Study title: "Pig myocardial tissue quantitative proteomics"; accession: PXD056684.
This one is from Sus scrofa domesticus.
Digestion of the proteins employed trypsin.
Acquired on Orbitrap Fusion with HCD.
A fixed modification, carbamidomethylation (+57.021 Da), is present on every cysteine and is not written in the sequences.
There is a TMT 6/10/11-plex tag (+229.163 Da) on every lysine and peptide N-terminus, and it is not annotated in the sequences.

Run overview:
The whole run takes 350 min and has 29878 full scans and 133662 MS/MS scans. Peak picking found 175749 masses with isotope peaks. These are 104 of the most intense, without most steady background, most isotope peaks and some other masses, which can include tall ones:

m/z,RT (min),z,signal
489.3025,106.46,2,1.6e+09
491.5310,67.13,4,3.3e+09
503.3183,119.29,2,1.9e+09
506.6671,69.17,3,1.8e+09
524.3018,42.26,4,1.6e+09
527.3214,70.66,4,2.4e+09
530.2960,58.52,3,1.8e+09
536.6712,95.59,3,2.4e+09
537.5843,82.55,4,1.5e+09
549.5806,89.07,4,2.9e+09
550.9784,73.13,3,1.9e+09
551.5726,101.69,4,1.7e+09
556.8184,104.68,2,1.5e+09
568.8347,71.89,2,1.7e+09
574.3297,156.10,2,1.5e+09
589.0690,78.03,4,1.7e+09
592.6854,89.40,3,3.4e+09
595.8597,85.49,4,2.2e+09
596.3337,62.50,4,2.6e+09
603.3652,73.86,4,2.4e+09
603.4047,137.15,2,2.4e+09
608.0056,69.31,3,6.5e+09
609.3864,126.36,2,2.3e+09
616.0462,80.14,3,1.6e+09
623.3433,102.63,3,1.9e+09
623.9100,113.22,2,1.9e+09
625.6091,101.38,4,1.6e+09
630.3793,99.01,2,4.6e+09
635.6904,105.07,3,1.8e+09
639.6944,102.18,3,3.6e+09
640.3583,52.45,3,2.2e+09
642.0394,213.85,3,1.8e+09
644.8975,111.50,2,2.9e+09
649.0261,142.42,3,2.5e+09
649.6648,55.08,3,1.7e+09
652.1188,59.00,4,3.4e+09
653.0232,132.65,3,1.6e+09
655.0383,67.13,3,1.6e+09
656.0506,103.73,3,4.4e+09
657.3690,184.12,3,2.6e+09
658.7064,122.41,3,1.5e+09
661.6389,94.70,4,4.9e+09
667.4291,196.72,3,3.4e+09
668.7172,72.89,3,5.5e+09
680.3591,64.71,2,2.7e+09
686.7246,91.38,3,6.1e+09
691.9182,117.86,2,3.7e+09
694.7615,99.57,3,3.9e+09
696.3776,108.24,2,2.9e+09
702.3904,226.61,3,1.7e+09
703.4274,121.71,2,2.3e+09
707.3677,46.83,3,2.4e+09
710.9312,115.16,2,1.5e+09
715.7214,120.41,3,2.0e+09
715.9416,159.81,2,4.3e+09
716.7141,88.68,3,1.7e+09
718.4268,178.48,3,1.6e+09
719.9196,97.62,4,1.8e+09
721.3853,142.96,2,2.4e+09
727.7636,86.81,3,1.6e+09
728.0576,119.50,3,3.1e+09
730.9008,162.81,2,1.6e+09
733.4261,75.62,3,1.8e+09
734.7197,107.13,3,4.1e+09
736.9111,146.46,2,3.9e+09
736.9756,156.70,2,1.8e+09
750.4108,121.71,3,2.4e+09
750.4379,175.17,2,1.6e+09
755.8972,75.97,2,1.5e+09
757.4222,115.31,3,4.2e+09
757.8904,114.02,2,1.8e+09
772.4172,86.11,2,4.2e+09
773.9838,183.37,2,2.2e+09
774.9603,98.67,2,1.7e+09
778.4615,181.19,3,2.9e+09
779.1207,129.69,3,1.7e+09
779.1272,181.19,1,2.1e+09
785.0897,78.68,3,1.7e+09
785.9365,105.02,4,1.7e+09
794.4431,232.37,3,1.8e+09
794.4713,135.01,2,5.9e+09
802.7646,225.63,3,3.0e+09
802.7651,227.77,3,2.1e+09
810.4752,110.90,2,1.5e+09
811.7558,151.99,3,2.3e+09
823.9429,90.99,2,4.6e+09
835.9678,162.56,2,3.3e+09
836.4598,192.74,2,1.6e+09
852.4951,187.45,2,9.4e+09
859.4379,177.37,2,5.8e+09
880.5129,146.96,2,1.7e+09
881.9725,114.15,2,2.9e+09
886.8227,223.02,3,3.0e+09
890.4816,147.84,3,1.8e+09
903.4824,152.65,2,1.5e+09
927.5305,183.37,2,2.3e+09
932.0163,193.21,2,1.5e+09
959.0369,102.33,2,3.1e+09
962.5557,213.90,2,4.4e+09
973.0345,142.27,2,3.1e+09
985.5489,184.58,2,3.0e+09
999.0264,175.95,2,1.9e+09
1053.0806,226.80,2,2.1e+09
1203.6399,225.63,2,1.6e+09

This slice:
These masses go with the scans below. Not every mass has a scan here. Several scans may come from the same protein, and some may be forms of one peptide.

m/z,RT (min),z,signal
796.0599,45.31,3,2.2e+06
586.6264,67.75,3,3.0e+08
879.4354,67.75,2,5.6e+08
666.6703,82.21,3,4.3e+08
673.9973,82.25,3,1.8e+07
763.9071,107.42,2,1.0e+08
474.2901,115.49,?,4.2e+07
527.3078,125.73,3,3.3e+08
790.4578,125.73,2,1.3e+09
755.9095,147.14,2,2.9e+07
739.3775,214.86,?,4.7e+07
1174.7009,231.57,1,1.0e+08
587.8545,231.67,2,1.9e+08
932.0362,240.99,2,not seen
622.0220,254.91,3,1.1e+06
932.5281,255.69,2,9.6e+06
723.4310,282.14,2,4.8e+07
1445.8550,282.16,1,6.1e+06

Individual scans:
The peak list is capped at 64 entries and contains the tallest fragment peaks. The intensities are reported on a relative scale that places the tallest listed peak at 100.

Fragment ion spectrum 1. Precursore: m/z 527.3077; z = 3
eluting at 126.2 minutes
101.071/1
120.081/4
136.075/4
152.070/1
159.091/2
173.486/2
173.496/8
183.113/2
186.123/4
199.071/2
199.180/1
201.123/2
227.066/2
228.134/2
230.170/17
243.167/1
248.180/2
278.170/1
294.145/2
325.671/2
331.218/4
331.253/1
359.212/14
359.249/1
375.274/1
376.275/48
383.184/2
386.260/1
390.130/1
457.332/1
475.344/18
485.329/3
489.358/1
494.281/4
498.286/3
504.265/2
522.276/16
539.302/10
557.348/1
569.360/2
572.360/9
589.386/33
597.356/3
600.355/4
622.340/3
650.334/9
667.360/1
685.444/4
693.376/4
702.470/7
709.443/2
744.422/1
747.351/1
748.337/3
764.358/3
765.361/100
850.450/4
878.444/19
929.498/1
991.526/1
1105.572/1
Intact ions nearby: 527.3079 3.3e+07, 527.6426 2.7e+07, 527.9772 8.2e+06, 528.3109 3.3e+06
Interpreted peaks: 376.275 -> y1, 475.344 -> y2, 589.386 -> y3, 702.470 -> y4, 359.212 -> b1, 522.276 -> b2, 650.334 -> b3, 765.361 -> b4, 878.444 -> b5, 991.526 -> b6, 1105.572 -> b7, 359.249 -> y1-NH3, 457.332 -> y2-H2O, 572.360 -> y3-NH3, 685.444 -> y4-NH3, 504.265 -> b2-H2O, 747.351 -> b4-H2O, 748.337 -> b4-NH3, 331.218 -> a1, 494.281 -> a2, 622.340 -> a3, 850.450 -> a5, 228.134 -> int(LN), 101.071 -> Q immonium, 136.075 -> Y immonium, 230.170 -> whole tag
Peptide: EYQDLLNVK
Certainty: very strong, 99%
Other candidates: none close
Source protein: Desmin (DES, P02540) (or a close relative)
Likely interfering peptide: GPNVFQGYLK (3+, m/z 527.64): 489.358 -> y2, 498.286 -> b3, 597.356 -> b4, 709.443 -> y4, 744.422 -> b5, 929.498 -> b7

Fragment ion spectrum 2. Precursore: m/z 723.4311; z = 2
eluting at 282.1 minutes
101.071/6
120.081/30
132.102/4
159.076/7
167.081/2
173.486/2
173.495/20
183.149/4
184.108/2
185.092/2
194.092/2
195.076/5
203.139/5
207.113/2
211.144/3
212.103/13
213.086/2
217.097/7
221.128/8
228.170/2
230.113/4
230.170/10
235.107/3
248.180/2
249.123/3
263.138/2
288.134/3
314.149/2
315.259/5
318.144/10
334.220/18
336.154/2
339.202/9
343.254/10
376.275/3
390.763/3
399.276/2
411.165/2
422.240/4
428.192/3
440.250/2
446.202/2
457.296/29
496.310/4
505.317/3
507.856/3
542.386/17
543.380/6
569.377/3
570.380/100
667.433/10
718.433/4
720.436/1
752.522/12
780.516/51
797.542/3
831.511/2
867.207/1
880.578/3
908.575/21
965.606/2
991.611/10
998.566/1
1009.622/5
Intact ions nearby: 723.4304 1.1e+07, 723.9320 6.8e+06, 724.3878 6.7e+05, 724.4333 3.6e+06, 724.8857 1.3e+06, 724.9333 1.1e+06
Interpreted peaks: 132.102 -> y1, 203.139 -> y2, 343.254 -> b1, 457.296 -> b2, 570.380 -> b3, 667.433 -> b4, 780.516 -> b5, 908.575 -> b6, 1009.622 -> b7, 991.611 -> b7-H2O, 315.259 -> a1, 542.386 -> a3, 752.522 -> a5, 880.578 -> a6, 159.076 -> int(SA), 183.149 -> int(LP-CO), 207.113 -> int(FS-CO), 211.144 -> int(LP), 212.103 -> int(QT-H2O), 217.097 -> int(FS-H2O), 221.128 -> int(TF-CO), 230.113 -> int(QT), 235.107 -> int(FS), 249.123 -> int(TF), 318.144 -> int(TFS-H2O), 336.154 -> int(TFS), 339.202 -> int(PIQ), 440.250 -> int(PIQT), 101.071 -> Q immonium, 120.081 -> F immonium, 230.170 -> whole tag
Peptide: INLPIQTFSAL
Certainty: very strong, 99%
Other candidates: none close
Source protein: Desmin (DES, P02540)

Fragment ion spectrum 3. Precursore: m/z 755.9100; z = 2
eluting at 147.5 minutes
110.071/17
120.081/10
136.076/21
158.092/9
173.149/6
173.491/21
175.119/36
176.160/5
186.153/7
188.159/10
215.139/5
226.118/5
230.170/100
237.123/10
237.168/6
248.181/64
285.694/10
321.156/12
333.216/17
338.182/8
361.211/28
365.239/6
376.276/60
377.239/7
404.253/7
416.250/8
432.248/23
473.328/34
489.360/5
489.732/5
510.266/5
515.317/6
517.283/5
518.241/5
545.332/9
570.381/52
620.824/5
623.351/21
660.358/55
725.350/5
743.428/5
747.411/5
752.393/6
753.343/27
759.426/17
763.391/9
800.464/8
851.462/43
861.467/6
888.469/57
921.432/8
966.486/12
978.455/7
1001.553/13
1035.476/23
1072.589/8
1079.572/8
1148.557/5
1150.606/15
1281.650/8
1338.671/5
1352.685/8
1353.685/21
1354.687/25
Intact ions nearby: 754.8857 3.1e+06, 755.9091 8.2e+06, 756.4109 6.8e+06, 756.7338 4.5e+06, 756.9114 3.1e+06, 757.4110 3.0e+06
Interpreted peaks: 175.119 -> y1, 338.182 -> y2, 510.266 -> y4, 623.351 -> y5, 752.393 -> y6, 851.462 -> y7, 966.486 -> y8, 1079.572 -> y9, 1150.606 -> y10, 361.211 -> b1, 432.248 -> b2, 545.332 -> b3, 660.358 -> b4, 759.426 -> b5, 888.469 -> b6, 1001.553 -> b7, 1072.589 -> b8, 158.092 -> y1-NH3, 321.156 -> y2-NH3, 333.216 -> a1, 404.253 -> a2, 136.076 -> Y immonium, 230.170 -> whole tag
Peptide: MALDVEIATYR
Certainty: very strong, 99%
Other candidates: none close
Source protein: Desmin (DES, P02540)

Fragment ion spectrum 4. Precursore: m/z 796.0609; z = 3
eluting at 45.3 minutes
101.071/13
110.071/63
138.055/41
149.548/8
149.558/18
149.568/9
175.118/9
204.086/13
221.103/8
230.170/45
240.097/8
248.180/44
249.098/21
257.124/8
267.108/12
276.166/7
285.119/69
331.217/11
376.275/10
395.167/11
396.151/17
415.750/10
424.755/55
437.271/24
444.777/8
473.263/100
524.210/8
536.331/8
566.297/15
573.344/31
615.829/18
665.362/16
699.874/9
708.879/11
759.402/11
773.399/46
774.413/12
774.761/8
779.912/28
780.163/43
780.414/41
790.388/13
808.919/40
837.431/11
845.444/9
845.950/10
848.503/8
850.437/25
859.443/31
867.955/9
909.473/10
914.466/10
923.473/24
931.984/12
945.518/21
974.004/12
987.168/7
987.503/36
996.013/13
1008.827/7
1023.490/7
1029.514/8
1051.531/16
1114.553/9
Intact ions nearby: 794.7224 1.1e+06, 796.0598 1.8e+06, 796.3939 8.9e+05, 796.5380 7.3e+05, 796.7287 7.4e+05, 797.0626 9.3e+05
Interpreted peaks: 285.119 -> y2, 331.217 -> b1, 573.344 -> b3, 415.750 -> b5^2+, 945.518 -> b6, 473.263 -> b6^2+, 566.297 -> b8^2+, 615.829 -> b9^2+, 665.362 -> b10^2+, 708.879 -> b11^2+, 773.399 -> b12^2+, 808.919 -> b13^2+, 859.443 -> b14^2+, 923.473 -> b15^2+, 987.503 -> b16^2+, 1051.531 -> b17^2+, 267.108 -> y2-H2O, 395.167 -> y3-H2O, 396.151 -> y3-NH3, 524.210 -> y4-NH3, 1114.553 -> b8-NH3, 699.874 -> b11-H2O^2+, 850.437 -> b14-H2O^2+, 914.466 -> b15-H2O^2+, 790.388 -> p-NH3^3+, 257.124 -> int(QQ), 101.071 -> Q immonium, 110.071 -> H immonium, 230.170 -> whole tag
Peptide: TIETRDGEVVSEATQQQHE
Certainty: very strong, 99%
Other candidates: none close
Source protein: Desmin (DES, P02540)

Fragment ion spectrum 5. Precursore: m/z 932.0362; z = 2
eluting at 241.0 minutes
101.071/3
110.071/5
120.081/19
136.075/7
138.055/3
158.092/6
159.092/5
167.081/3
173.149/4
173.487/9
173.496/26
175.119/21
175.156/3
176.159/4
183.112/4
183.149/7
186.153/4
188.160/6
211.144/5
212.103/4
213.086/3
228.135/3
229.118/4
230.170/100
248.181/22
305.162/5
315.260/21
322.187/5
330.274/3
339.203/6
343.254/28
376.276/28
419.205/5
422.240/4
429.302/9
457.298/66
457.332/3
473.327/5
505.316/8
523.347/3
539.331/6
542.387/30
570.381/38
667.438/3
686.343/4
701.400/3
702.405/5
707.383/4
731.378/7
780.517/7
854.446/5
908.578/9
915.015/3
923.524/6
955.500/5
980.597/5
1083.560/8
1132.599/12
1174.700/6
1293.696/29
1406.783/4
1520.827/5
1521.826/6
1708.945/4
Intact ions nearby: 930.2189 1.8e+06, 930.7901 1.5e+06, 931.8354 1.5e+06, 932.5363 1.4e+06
Compared with scan 2, the neutral mass is about 417.21 Da heavier. Shared peaks include scan 2's b1, b2, b3, b4, b5 and b6.
Interpreted peaks: 175.119 -> y1, 322.187 -> y2, 707.383 -> y6, 854.446 -> y7, 955.500 -> y8, 1083.560 -> y9, 1293.696 -> y11, 1406.783 -> y12, 1520.827 -> y13, 343.254 -> b1, 457.298 -> b2, 570.381 -> b3, 667.438 -> b4, 780.517 -> b5, 908.578 -> b6, 158.092 -> y1-NH3, 305.162 -> y2-NH3, 419.205 -> y3-NH3, 315.260 -> a1, 429.302 -> a2, 542.387 -> a3, 923.524 -> p-NH3^2+, 183.149 -> int(LP-CO), 211.144 -> int(LP), 228.135 -> int(NL), 339.203 -> int(PIQ), 101.071 -> Q immonium, 120.081 -> F immonium, 230.170 -> whole tag, 1521.826 -> y13 iso1
Peptide: INLPIQTFSALNFR
Certainty: very strong, 99%
Other candidates: none close
Source protein: Desmin (DES, P02540)

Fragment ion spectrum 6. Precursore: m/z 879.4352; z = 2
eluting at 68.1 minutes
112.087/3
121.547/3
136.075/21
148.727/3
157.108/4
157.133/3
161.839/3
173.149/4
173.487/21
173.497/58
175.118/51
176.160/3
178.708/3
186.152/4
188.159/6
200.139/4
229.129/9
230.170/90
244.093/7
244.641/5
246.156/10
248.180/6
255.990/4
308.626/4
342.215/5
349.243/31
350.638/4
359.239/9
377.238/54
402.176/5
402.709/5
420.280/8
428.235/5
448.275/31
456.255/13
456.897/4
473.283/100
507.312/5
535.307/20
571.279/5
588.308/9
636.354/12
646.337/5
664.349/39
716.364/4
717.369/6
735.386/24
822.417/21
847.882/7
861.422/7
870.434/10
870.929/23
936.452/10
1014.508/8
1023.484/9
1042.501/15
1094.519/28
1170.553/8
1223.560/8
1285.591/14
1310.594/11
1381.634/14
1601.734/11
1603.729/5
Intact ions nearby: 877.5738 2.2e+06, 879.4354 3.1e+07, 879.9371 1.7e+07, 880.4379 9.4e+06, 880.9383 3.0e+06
Interpreted peaks: 175.118 -> y1, 246.156 -> y2, 359.239 -> y3, 473.283 -> y4, 588.308 -> y5, 716.364 -> y6, 936.452 -> y8, 1023.484 -> y9, 1094.519 -> y10, 1223.560 -> y11, 1310.594 -> y12, 1381.634 -> y13, 377.238 -> b1, 448.275 -> b2, 535.307 -> b3, 664.349 -> b4, 735.386 -> b5, 822.417 -> b6, 1042.501 -> b8, 1170.553 -> b9, 1285.591 -> b10, 157.108 -> y1-H2O, 229.129 -> y2-NH3, 342.215 -> y3-NH3, 456.255 -> y4-NH3, 571.279 -> y5-NH3, 646.337 -> b4-H2O, 717.369 -> b5-H2O, 861.422 -> b7-H2O, 349.243 -> a1, 420.280 -> a2, 507.312 -> a3, 636.354 -> a4, 1014.508 -> a8, 870.434 -> p-H2O^2+, 870.929 -> p-NH3^2+, 244.093 -> int(QD), 112.087 -> R-NH3 immonium, 136.075 -> Y immonium, 230.170 -> whole tag
Peptide: FASEASGYQDNIAR
Certainty: very strong, 99%
Other candidates: none close
Source protein: Desmin (DES, P02540)

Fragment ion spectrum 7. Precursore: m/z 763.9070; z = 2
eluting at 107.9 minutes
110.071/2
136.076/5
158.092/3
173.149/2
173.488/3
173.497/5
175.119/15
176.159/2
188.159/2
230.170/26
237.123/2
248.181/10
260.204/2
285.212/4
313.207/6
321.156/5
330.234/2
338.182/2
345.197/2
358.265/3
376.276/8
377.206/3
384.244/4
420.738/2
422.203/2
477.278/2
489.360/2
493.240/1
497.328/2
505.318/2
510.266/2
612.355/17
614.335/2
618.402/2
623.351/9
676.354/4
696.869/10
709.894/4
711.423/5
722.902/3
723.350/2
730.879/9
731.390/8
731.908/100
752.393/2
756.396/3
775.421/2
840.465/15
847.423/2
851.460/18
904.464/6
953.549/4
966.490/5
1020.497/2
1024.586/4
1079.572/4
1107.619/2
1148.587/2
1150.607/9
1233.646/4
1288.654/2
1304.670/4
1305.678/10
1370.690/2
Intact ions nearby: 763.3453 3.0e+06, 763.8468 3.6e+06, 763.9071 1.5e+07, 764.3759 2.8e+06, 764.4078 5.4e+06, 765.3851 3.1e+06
Compared with scan 3, this peptide measures about 15.99 Da heavier. The peaks in common include scan 3's y2, y4, y5, y6, y7, y8, y9 and y10. Moved by the same mass: that scan's b1 to 377.206, b4 to 676.354, b5 to 775.421, b6 to 904.464.
Interpreted peaks: 175.119 -> y1, 338.182 -> y2, 510.266 -> y4, 623.351 -> y5, 752.393 -> y6, 851.460 -> y7, 966.490 -> y8, 1079.572 -> y9, 1150.607 -> y10, 377.206 -> b1, 676.354 -> b4, 775.421 -> b5, 904.464 -> b6, 158.092 -> y1-NH3, 321.156 -> y2-NH3, 422.203 -> y3-NH3, 493.240 -> y4-NH3, 384.244 -> b2-CH4SO, 497.328 -> b3-CH4SO, 612.355 -> b4-CH4SO, 711.423 -> b5-CH4SO, 840.465 -> b6-CH4SO, 953.549 -> b7-CH4SO, 1024.586 -> b8-CH4SO, 731.908 -> p-CH4SO^2+, 136.076 -> Y immonium, 230.170 -> whole tag
Peptide: M[Oxidation]ALDVEIATYR
Certainty: very strong, 99%
Other candidates: none close
Source protein: Desmin (DES, P02540)

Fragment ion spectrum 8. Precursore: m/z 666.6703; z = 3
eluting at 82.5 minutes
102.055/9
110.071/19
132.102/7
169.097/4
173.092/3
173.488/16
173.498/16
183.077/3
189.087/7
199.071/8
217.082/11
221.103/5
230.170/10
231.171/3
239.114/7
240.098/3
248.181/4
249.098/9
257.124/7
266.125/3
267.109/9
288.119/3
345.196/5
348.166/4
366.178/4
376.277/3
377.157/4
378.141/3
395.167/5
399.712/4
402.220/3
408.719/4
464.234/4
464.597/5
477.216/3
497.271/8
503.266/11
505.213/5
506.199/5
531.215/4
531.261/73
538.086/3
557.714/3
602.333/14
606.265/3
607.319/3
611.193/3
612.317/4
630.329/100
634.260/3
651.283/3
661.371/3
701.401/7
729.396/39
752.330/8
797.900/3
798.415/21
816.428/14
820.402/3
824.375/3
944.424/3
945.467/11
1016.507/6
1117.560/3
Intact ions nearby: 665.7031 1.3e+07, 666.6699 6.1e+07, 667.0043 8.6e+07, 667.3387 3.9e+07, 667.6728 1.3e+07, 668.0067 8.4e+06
Interpreted peaks: 132.102 -> y1, 231.171 -> y2, 497.271 -> y4, 345.196 -> b1, 402.220 -> b2, 531.261 -> b3, 630.329 -> b4, 729.396 -> b5, 816.428 -> b6, 945.467 -> b7, 1016.507 -> b8, 1117.560 -> b9, 607.319 -> y5-H2O, 612.317 -> b4-H2O, 798.415 -> b6-H2O, 503.266 -> a3, 602.333 -> a4, 701.401 -> a5, 173.092 -> int(AT), 189.087 -> int(SE-CO), 199.071 -> int(SE-H2O), 217.082 -> int(SE), 239.114 -> int(HE-CO), 249.098 -> int(HE-H2O), 257.124 -> int(QQ), 266.125 -> int(QH), 267.109 -> int(HE), 288.119 -> int(SEA), 348.166 -> int(HEV-H2O), 366.178 -> int(HEV), 377.157 -> int(QHE-H2O), 395.167 -> int(QHE), 102.055 -> E immonium, 110.071 -> H immonium, 230.170 -> whole tag
Peptide: DGEVVSEATQQQHEVL
Certainty: very strong, 99%
Other candidates: none close
Source protein: Desmin (DES, P02540)

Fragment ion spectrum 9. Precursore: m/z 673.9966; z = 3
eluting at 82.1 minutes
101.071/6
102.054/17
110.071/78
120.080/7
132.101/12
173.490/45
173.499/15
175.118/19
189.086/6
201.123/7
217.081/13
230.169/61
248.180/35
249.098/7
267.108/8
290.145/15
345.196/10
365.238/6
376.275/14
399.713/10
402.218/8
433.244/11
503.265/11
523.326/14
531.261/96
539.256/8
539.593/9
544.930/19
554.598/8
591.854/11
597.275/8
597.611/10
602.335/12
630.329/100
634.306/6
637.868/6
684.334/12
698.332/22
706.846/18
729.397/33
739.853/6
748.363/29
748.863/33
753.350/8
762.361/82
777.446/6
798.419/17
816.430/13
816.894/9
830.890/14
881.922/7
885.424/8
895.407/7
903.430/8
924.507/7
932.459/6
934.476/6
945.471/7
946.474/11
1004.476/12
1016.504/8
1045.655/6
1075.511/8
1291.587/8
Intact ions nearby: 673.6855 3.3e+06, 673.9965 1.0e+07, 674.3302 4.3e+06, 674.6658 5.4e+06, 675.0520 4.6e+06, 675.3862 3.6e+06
Compared with scan 8, this peptide measures about 21.98 Da heavier. Shared peaks include scan 8's b2, b3, b4, b5, b6, b7, b8 and y1.
Interpreted peaks: 132.101 -> y1, 903.430 -> y7, 1004.476 -> y8, 1075.511 -> y9, 1291.587 -> y11, 345.196 -> b1, 402.218 -> b2, 531.261 -> b3, 630.329 -> b4, 729.397 -> b5, 816.430 -> b6, 945.471 -> b7, 1016.504 -> b8, 895.407 -> b14^2+, 885.424 -> y7-H2O, 798.419 -> b6-H2O, 503.265 -> a3, 602.335 -> a4, 101.071 -> Q immonium, 102.054 -> E immonium, 110.071 -> H immonium, 230.169 -> whole tag
Peptide: DGEVVSEATQQQHEVL with a sodium ion in place of a proton (+21.982 Da) (unlocalised)
Certainty: strong, 90%
Other candidates: none close
Source protein: Desmin (DES, P02540)

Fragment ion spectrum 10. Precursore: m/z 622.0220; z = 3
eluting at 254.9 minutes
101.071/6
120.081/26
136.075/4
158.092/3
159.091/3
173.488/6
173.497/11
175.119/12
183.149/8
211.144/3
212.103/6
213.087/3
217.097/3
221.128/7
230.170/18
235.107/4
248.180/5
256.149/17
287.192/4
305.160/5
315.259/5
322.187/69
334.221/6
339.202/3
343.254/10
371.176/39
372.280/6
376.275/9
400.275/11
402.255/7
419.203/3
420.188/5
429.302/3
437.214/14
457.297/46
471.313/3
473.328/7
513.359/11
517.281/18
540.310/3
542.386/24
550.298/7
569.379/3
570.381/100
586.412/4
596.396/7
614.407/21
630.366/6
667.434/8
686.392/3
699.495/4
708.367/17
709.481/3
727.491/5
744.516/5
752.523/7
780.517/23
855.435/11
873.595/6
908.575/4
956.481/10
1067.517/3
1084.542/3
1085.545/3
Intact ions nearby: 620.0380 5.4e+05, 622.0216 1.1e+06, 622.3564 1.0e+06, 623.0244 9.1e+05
Against scan 5, this peptide measures about 0.99 Da heavier. The peaks in common include that scan's b1, b2, b3, b4, b5, b6, y1 and y2. Moved by the same mass: scan 5's y6 to 708.367, y7 to 855.435, y8 to 956.481, y9 to 1084.542.
Interpreted peaks: 175.119 -> y1, 322.187 -> y2, 437.214 -> y3, 550.298 -> y4, 708.367 -> y6, 855.435 -> y7, 956.481 -> y8, 1084.542 -> y9, 343.254 -> b1, 457.297 -> b2, 570.381 -> b3, 667.434 -> b4, 780.517 -> b5, 908.575 -> b6, 158.092 -> y1-NH3, 305.160 -> y2-NH3, 419.203 -> y3-H2O, 420.188 -> y3-NH3, 1067.517 -> y9-NH3, 315.259 -> a1, 429.302 -> a2, 542.386 -> a3, 752.523 -> a5, 183.149 -> int(LP-CO), 211.144 -> int(LP), 217.097 -> int(FS-H2O), 235.107 -> int(FS), 339.202 -> int(PIQ), 101.071 -> Q immonium, 120.081 -> F immonium, 230.170 -> whole tag, 1085.545 -> y9 iso1
Peptide: INLPIQTFSALN[Deamidated]FR
Certainty: very strong, 99%
Other candidates: none close
Source protein: Desmin (DES, P02540)

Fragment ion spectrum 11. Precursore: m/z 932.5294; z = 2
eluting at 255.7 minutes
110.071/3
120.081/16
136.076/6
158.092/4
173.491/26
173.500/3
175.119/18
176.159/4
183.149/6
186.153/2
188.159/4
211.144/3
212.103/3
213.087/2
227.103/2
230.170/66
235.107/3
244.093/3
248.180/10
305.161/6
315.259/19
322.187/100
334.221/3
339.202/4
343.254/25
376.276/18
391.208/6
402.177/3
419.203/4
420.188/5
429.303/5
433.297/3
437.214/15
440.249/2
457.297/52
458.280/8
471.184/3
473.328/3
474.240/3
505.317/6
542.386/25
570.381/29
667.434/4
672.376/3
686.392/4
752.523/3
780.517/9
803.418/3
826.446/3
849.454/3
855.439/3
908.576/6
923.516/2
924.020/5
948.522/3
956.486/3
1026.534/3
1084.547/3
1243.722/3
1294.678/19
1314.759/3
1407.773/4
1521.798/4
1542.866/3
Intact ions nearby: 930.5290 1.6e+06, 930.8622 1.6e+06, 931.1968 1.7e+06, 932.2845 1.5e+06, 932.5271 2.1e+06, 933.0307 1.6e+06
Same neutral mass as scan 10, at another charge. Recurring here: that scan's b5, b6, y1, y2, y3, y7, y8 and y9.
Interpreted peaks: 175.119 -> y1, 322.187 -> y2, 437.214 -> y3, 855.439 -> y7, 956.486 -> y8, 1084.547 -> y9, 1294.678 -> y11, 1407.773 -> y12, 1521.798 -> y13, 343.254 -> b1, 457.297 -> b2, 570.381 -> b3, 667.434 -> b4, 780.517 -> b5, 908.576 -> b6, 1243.722 -> b9, 1314.759 -> b10, 1542.866 -> b12, 158.092 -> y1-NH3, 305.161 -> y2-NH3, 419.203 -> y3-H2O, 420.188 -> y3-NH3, 315.259 -> a1, 429.303 -> a2, 542.386 -> a3, 752.523 -> a5, 923.516 -> p-H2O^2+, 924.020 -> p-NH3^2+, 183.149 -> int(LP-CO), 211.144 -> int(LP), 235.107 -> int(FS), 339.202 -> int(PIQ), 440.249 -> int(PIQT), 120.081 -> F immonium, 230.170 -> whole tag
Peptide: INLPIQTFSALN[Deamidated]FR
Certainty: very strong, 99%
Other candidates: none close
Source protein: Desmin (DES, P02540)

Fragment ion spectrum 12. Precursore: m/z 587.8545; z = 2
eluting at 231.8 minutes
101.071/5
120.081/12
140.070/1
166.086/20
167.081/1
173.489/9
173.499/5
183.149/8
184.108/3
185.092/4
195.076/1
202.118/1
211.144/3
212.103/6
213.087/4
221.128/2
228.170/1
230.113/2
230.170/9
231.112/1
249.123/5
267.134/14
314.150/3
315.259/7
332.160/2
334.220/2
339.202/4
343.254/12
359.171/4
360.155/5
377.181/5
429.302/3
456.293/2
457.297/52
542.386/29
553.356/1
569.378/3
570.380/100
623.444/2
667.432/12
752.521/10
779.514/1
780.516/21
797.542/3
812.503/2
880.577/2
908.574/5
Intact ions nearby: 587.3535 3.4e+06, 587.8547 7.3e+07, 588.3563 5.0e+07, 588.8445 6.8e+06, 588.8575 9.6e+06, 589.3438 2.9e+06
Against scan 2, this peptide measures about 271.15 Da lighter. Recurring here: scan 2's b1, b2, b3, b4, b5 and b6.
Interpreted peaks: 166.086 -> y1, 267.134 -> y2, 343.254 -> b1, 457.297 -> b2, 570.380 -> b3, 667.432 -> b4, 780.516 -> b5, 908.574 -> b6, 249.123 -> y2-H2O, 377.181 -> y3-H2O, 553.356 -> b3-NH3, 315.259 -> a1, 429.302 -> a2, 542.386 -> a3, 752.521 -> a5, 880.577 -> a6, 183.149 -> int(LP-CO), 202.118 -> int(QT-CO), 211.144 -> int(LP), 212.103 -> int(QT-H2O), 230.113 -> int(QT), 339.202 -> int(PIQ), 101.071 -> Q immonium, 120.081 -> F immonium, 230.170 -> whole tag
Peptide: INLPIQTF
Certainty: very strong, 99%
Other candidates: none close
Source protein: Desmin (DES, P02540)

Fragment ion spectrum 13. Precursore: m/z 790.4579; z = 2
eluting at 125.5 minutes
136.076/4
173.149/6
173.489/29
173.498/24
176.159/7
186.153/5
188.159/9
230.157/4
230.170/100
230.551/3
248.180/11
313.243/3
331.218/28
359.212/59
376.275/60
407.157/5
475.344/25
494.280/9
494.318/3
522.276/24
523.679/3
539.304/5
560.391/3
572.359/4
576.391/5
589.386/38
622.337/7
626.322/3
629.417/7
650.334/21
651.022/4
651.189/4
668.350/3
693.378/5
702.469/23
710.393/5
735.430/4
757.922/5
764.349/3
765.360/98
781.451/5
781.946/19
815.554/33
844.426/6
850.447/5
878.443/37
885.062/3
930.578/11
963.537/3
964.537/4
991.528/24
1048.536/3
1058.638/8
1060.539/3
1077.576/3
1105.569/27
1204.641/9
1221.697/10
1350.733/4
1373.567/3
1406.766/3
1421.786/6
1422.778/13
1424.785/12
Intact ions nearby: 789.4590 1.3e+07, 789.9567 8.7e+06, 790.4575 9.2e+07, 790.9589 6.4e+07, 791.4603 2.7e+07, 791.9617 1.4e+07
The same neutral mass as scan 1, in a different charge state. The peaks in common include that scan's b4, b5, b6, b7, y1, y2, y3 and y4.
Interpreted peaks: 376.275 -> y1, 475.344 -> y2, 589.386 -> y3, 702.469 -> y4, 815.554 -> y5, 930.578 -> y6, 1058.638 -> y7, 1221.697 -> y8, 359.212 -> b1, 522.276 -> b2, 650.334 -> b3, 765.360 -> b4, 878.443 -> b5, 991.528 -> b6, 1105.569 -> b7, 1204.641 -> b8, 572.359 -> y3-NH3, 331.218 -> a1, 494.280 -> a2, 622.337 -> a3, 850.447 -> a5, 963.537 -> a6, 1077.576 -> a7, 781.451 -> p-H2O^2+, 781.946 -> p-NH3^2+, 407.157 -> int(YQD), 136.076 -> Y immonium, 230.170 -> whole tag, 964.537 -> a6 iso1
Peptide: EYQDLLNVK
Certainty: very strong, 99%
Other candidates: none close
Source protein: Desmin (DES, P02540) (or a close relative)

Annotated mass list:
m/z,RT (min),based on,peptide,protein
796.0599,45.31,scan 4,TIETRDGEVVSEATQQQHE,DES
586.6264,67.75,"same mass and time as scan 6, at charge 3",FASEASGYQDNIAR,DES
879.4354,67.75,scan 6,FASEASGYQDNIAR,DES
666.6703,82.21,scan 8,DGEVVSEATQQQHEVL,DES
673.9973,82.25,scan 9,"DGEVVSEATQQQHEVL plus a sodium ion in place of a proton (+21.982 Da), site not determined",DES
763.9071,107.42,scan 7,M[Oxidation]ALDVEIATYR,DES
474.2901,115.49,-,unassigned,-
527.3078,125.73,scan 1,EYQDLLNVK,DES (or a close relative)
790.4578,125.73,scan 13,EYQDLLNVK,DES (or a close relative)
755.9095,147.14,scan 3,MALDVEIATYR,DES
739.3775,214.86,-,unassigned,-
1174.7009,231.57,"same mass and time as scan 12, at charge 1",INLPIQTF,DES
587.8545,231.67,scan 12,INLPIQTF,DES
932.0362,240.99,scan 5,INLPIQTFSALNFR,DES
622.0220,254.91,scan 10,INLPIQTFSALN[Deamidated]FR,DES
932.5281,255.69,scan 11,INLPIQTFSALN[Deamidated]FR,DES
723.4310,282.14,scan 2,INLPIQTFSAL,DES
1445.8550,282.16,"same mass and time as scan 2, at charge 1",INLPIQTFSAL,DES

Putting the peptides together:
- Scans 1, 2, 3, 4, 5, 6, 7, 8, 9, 10, 11, 12 and 13: 8 peptides of Desmin (DES, P02540). These scans cover residues 357-370, 388-407, 417-430 and 451-471 of its 471 residues. 1 of the peptides could also come from a close relative.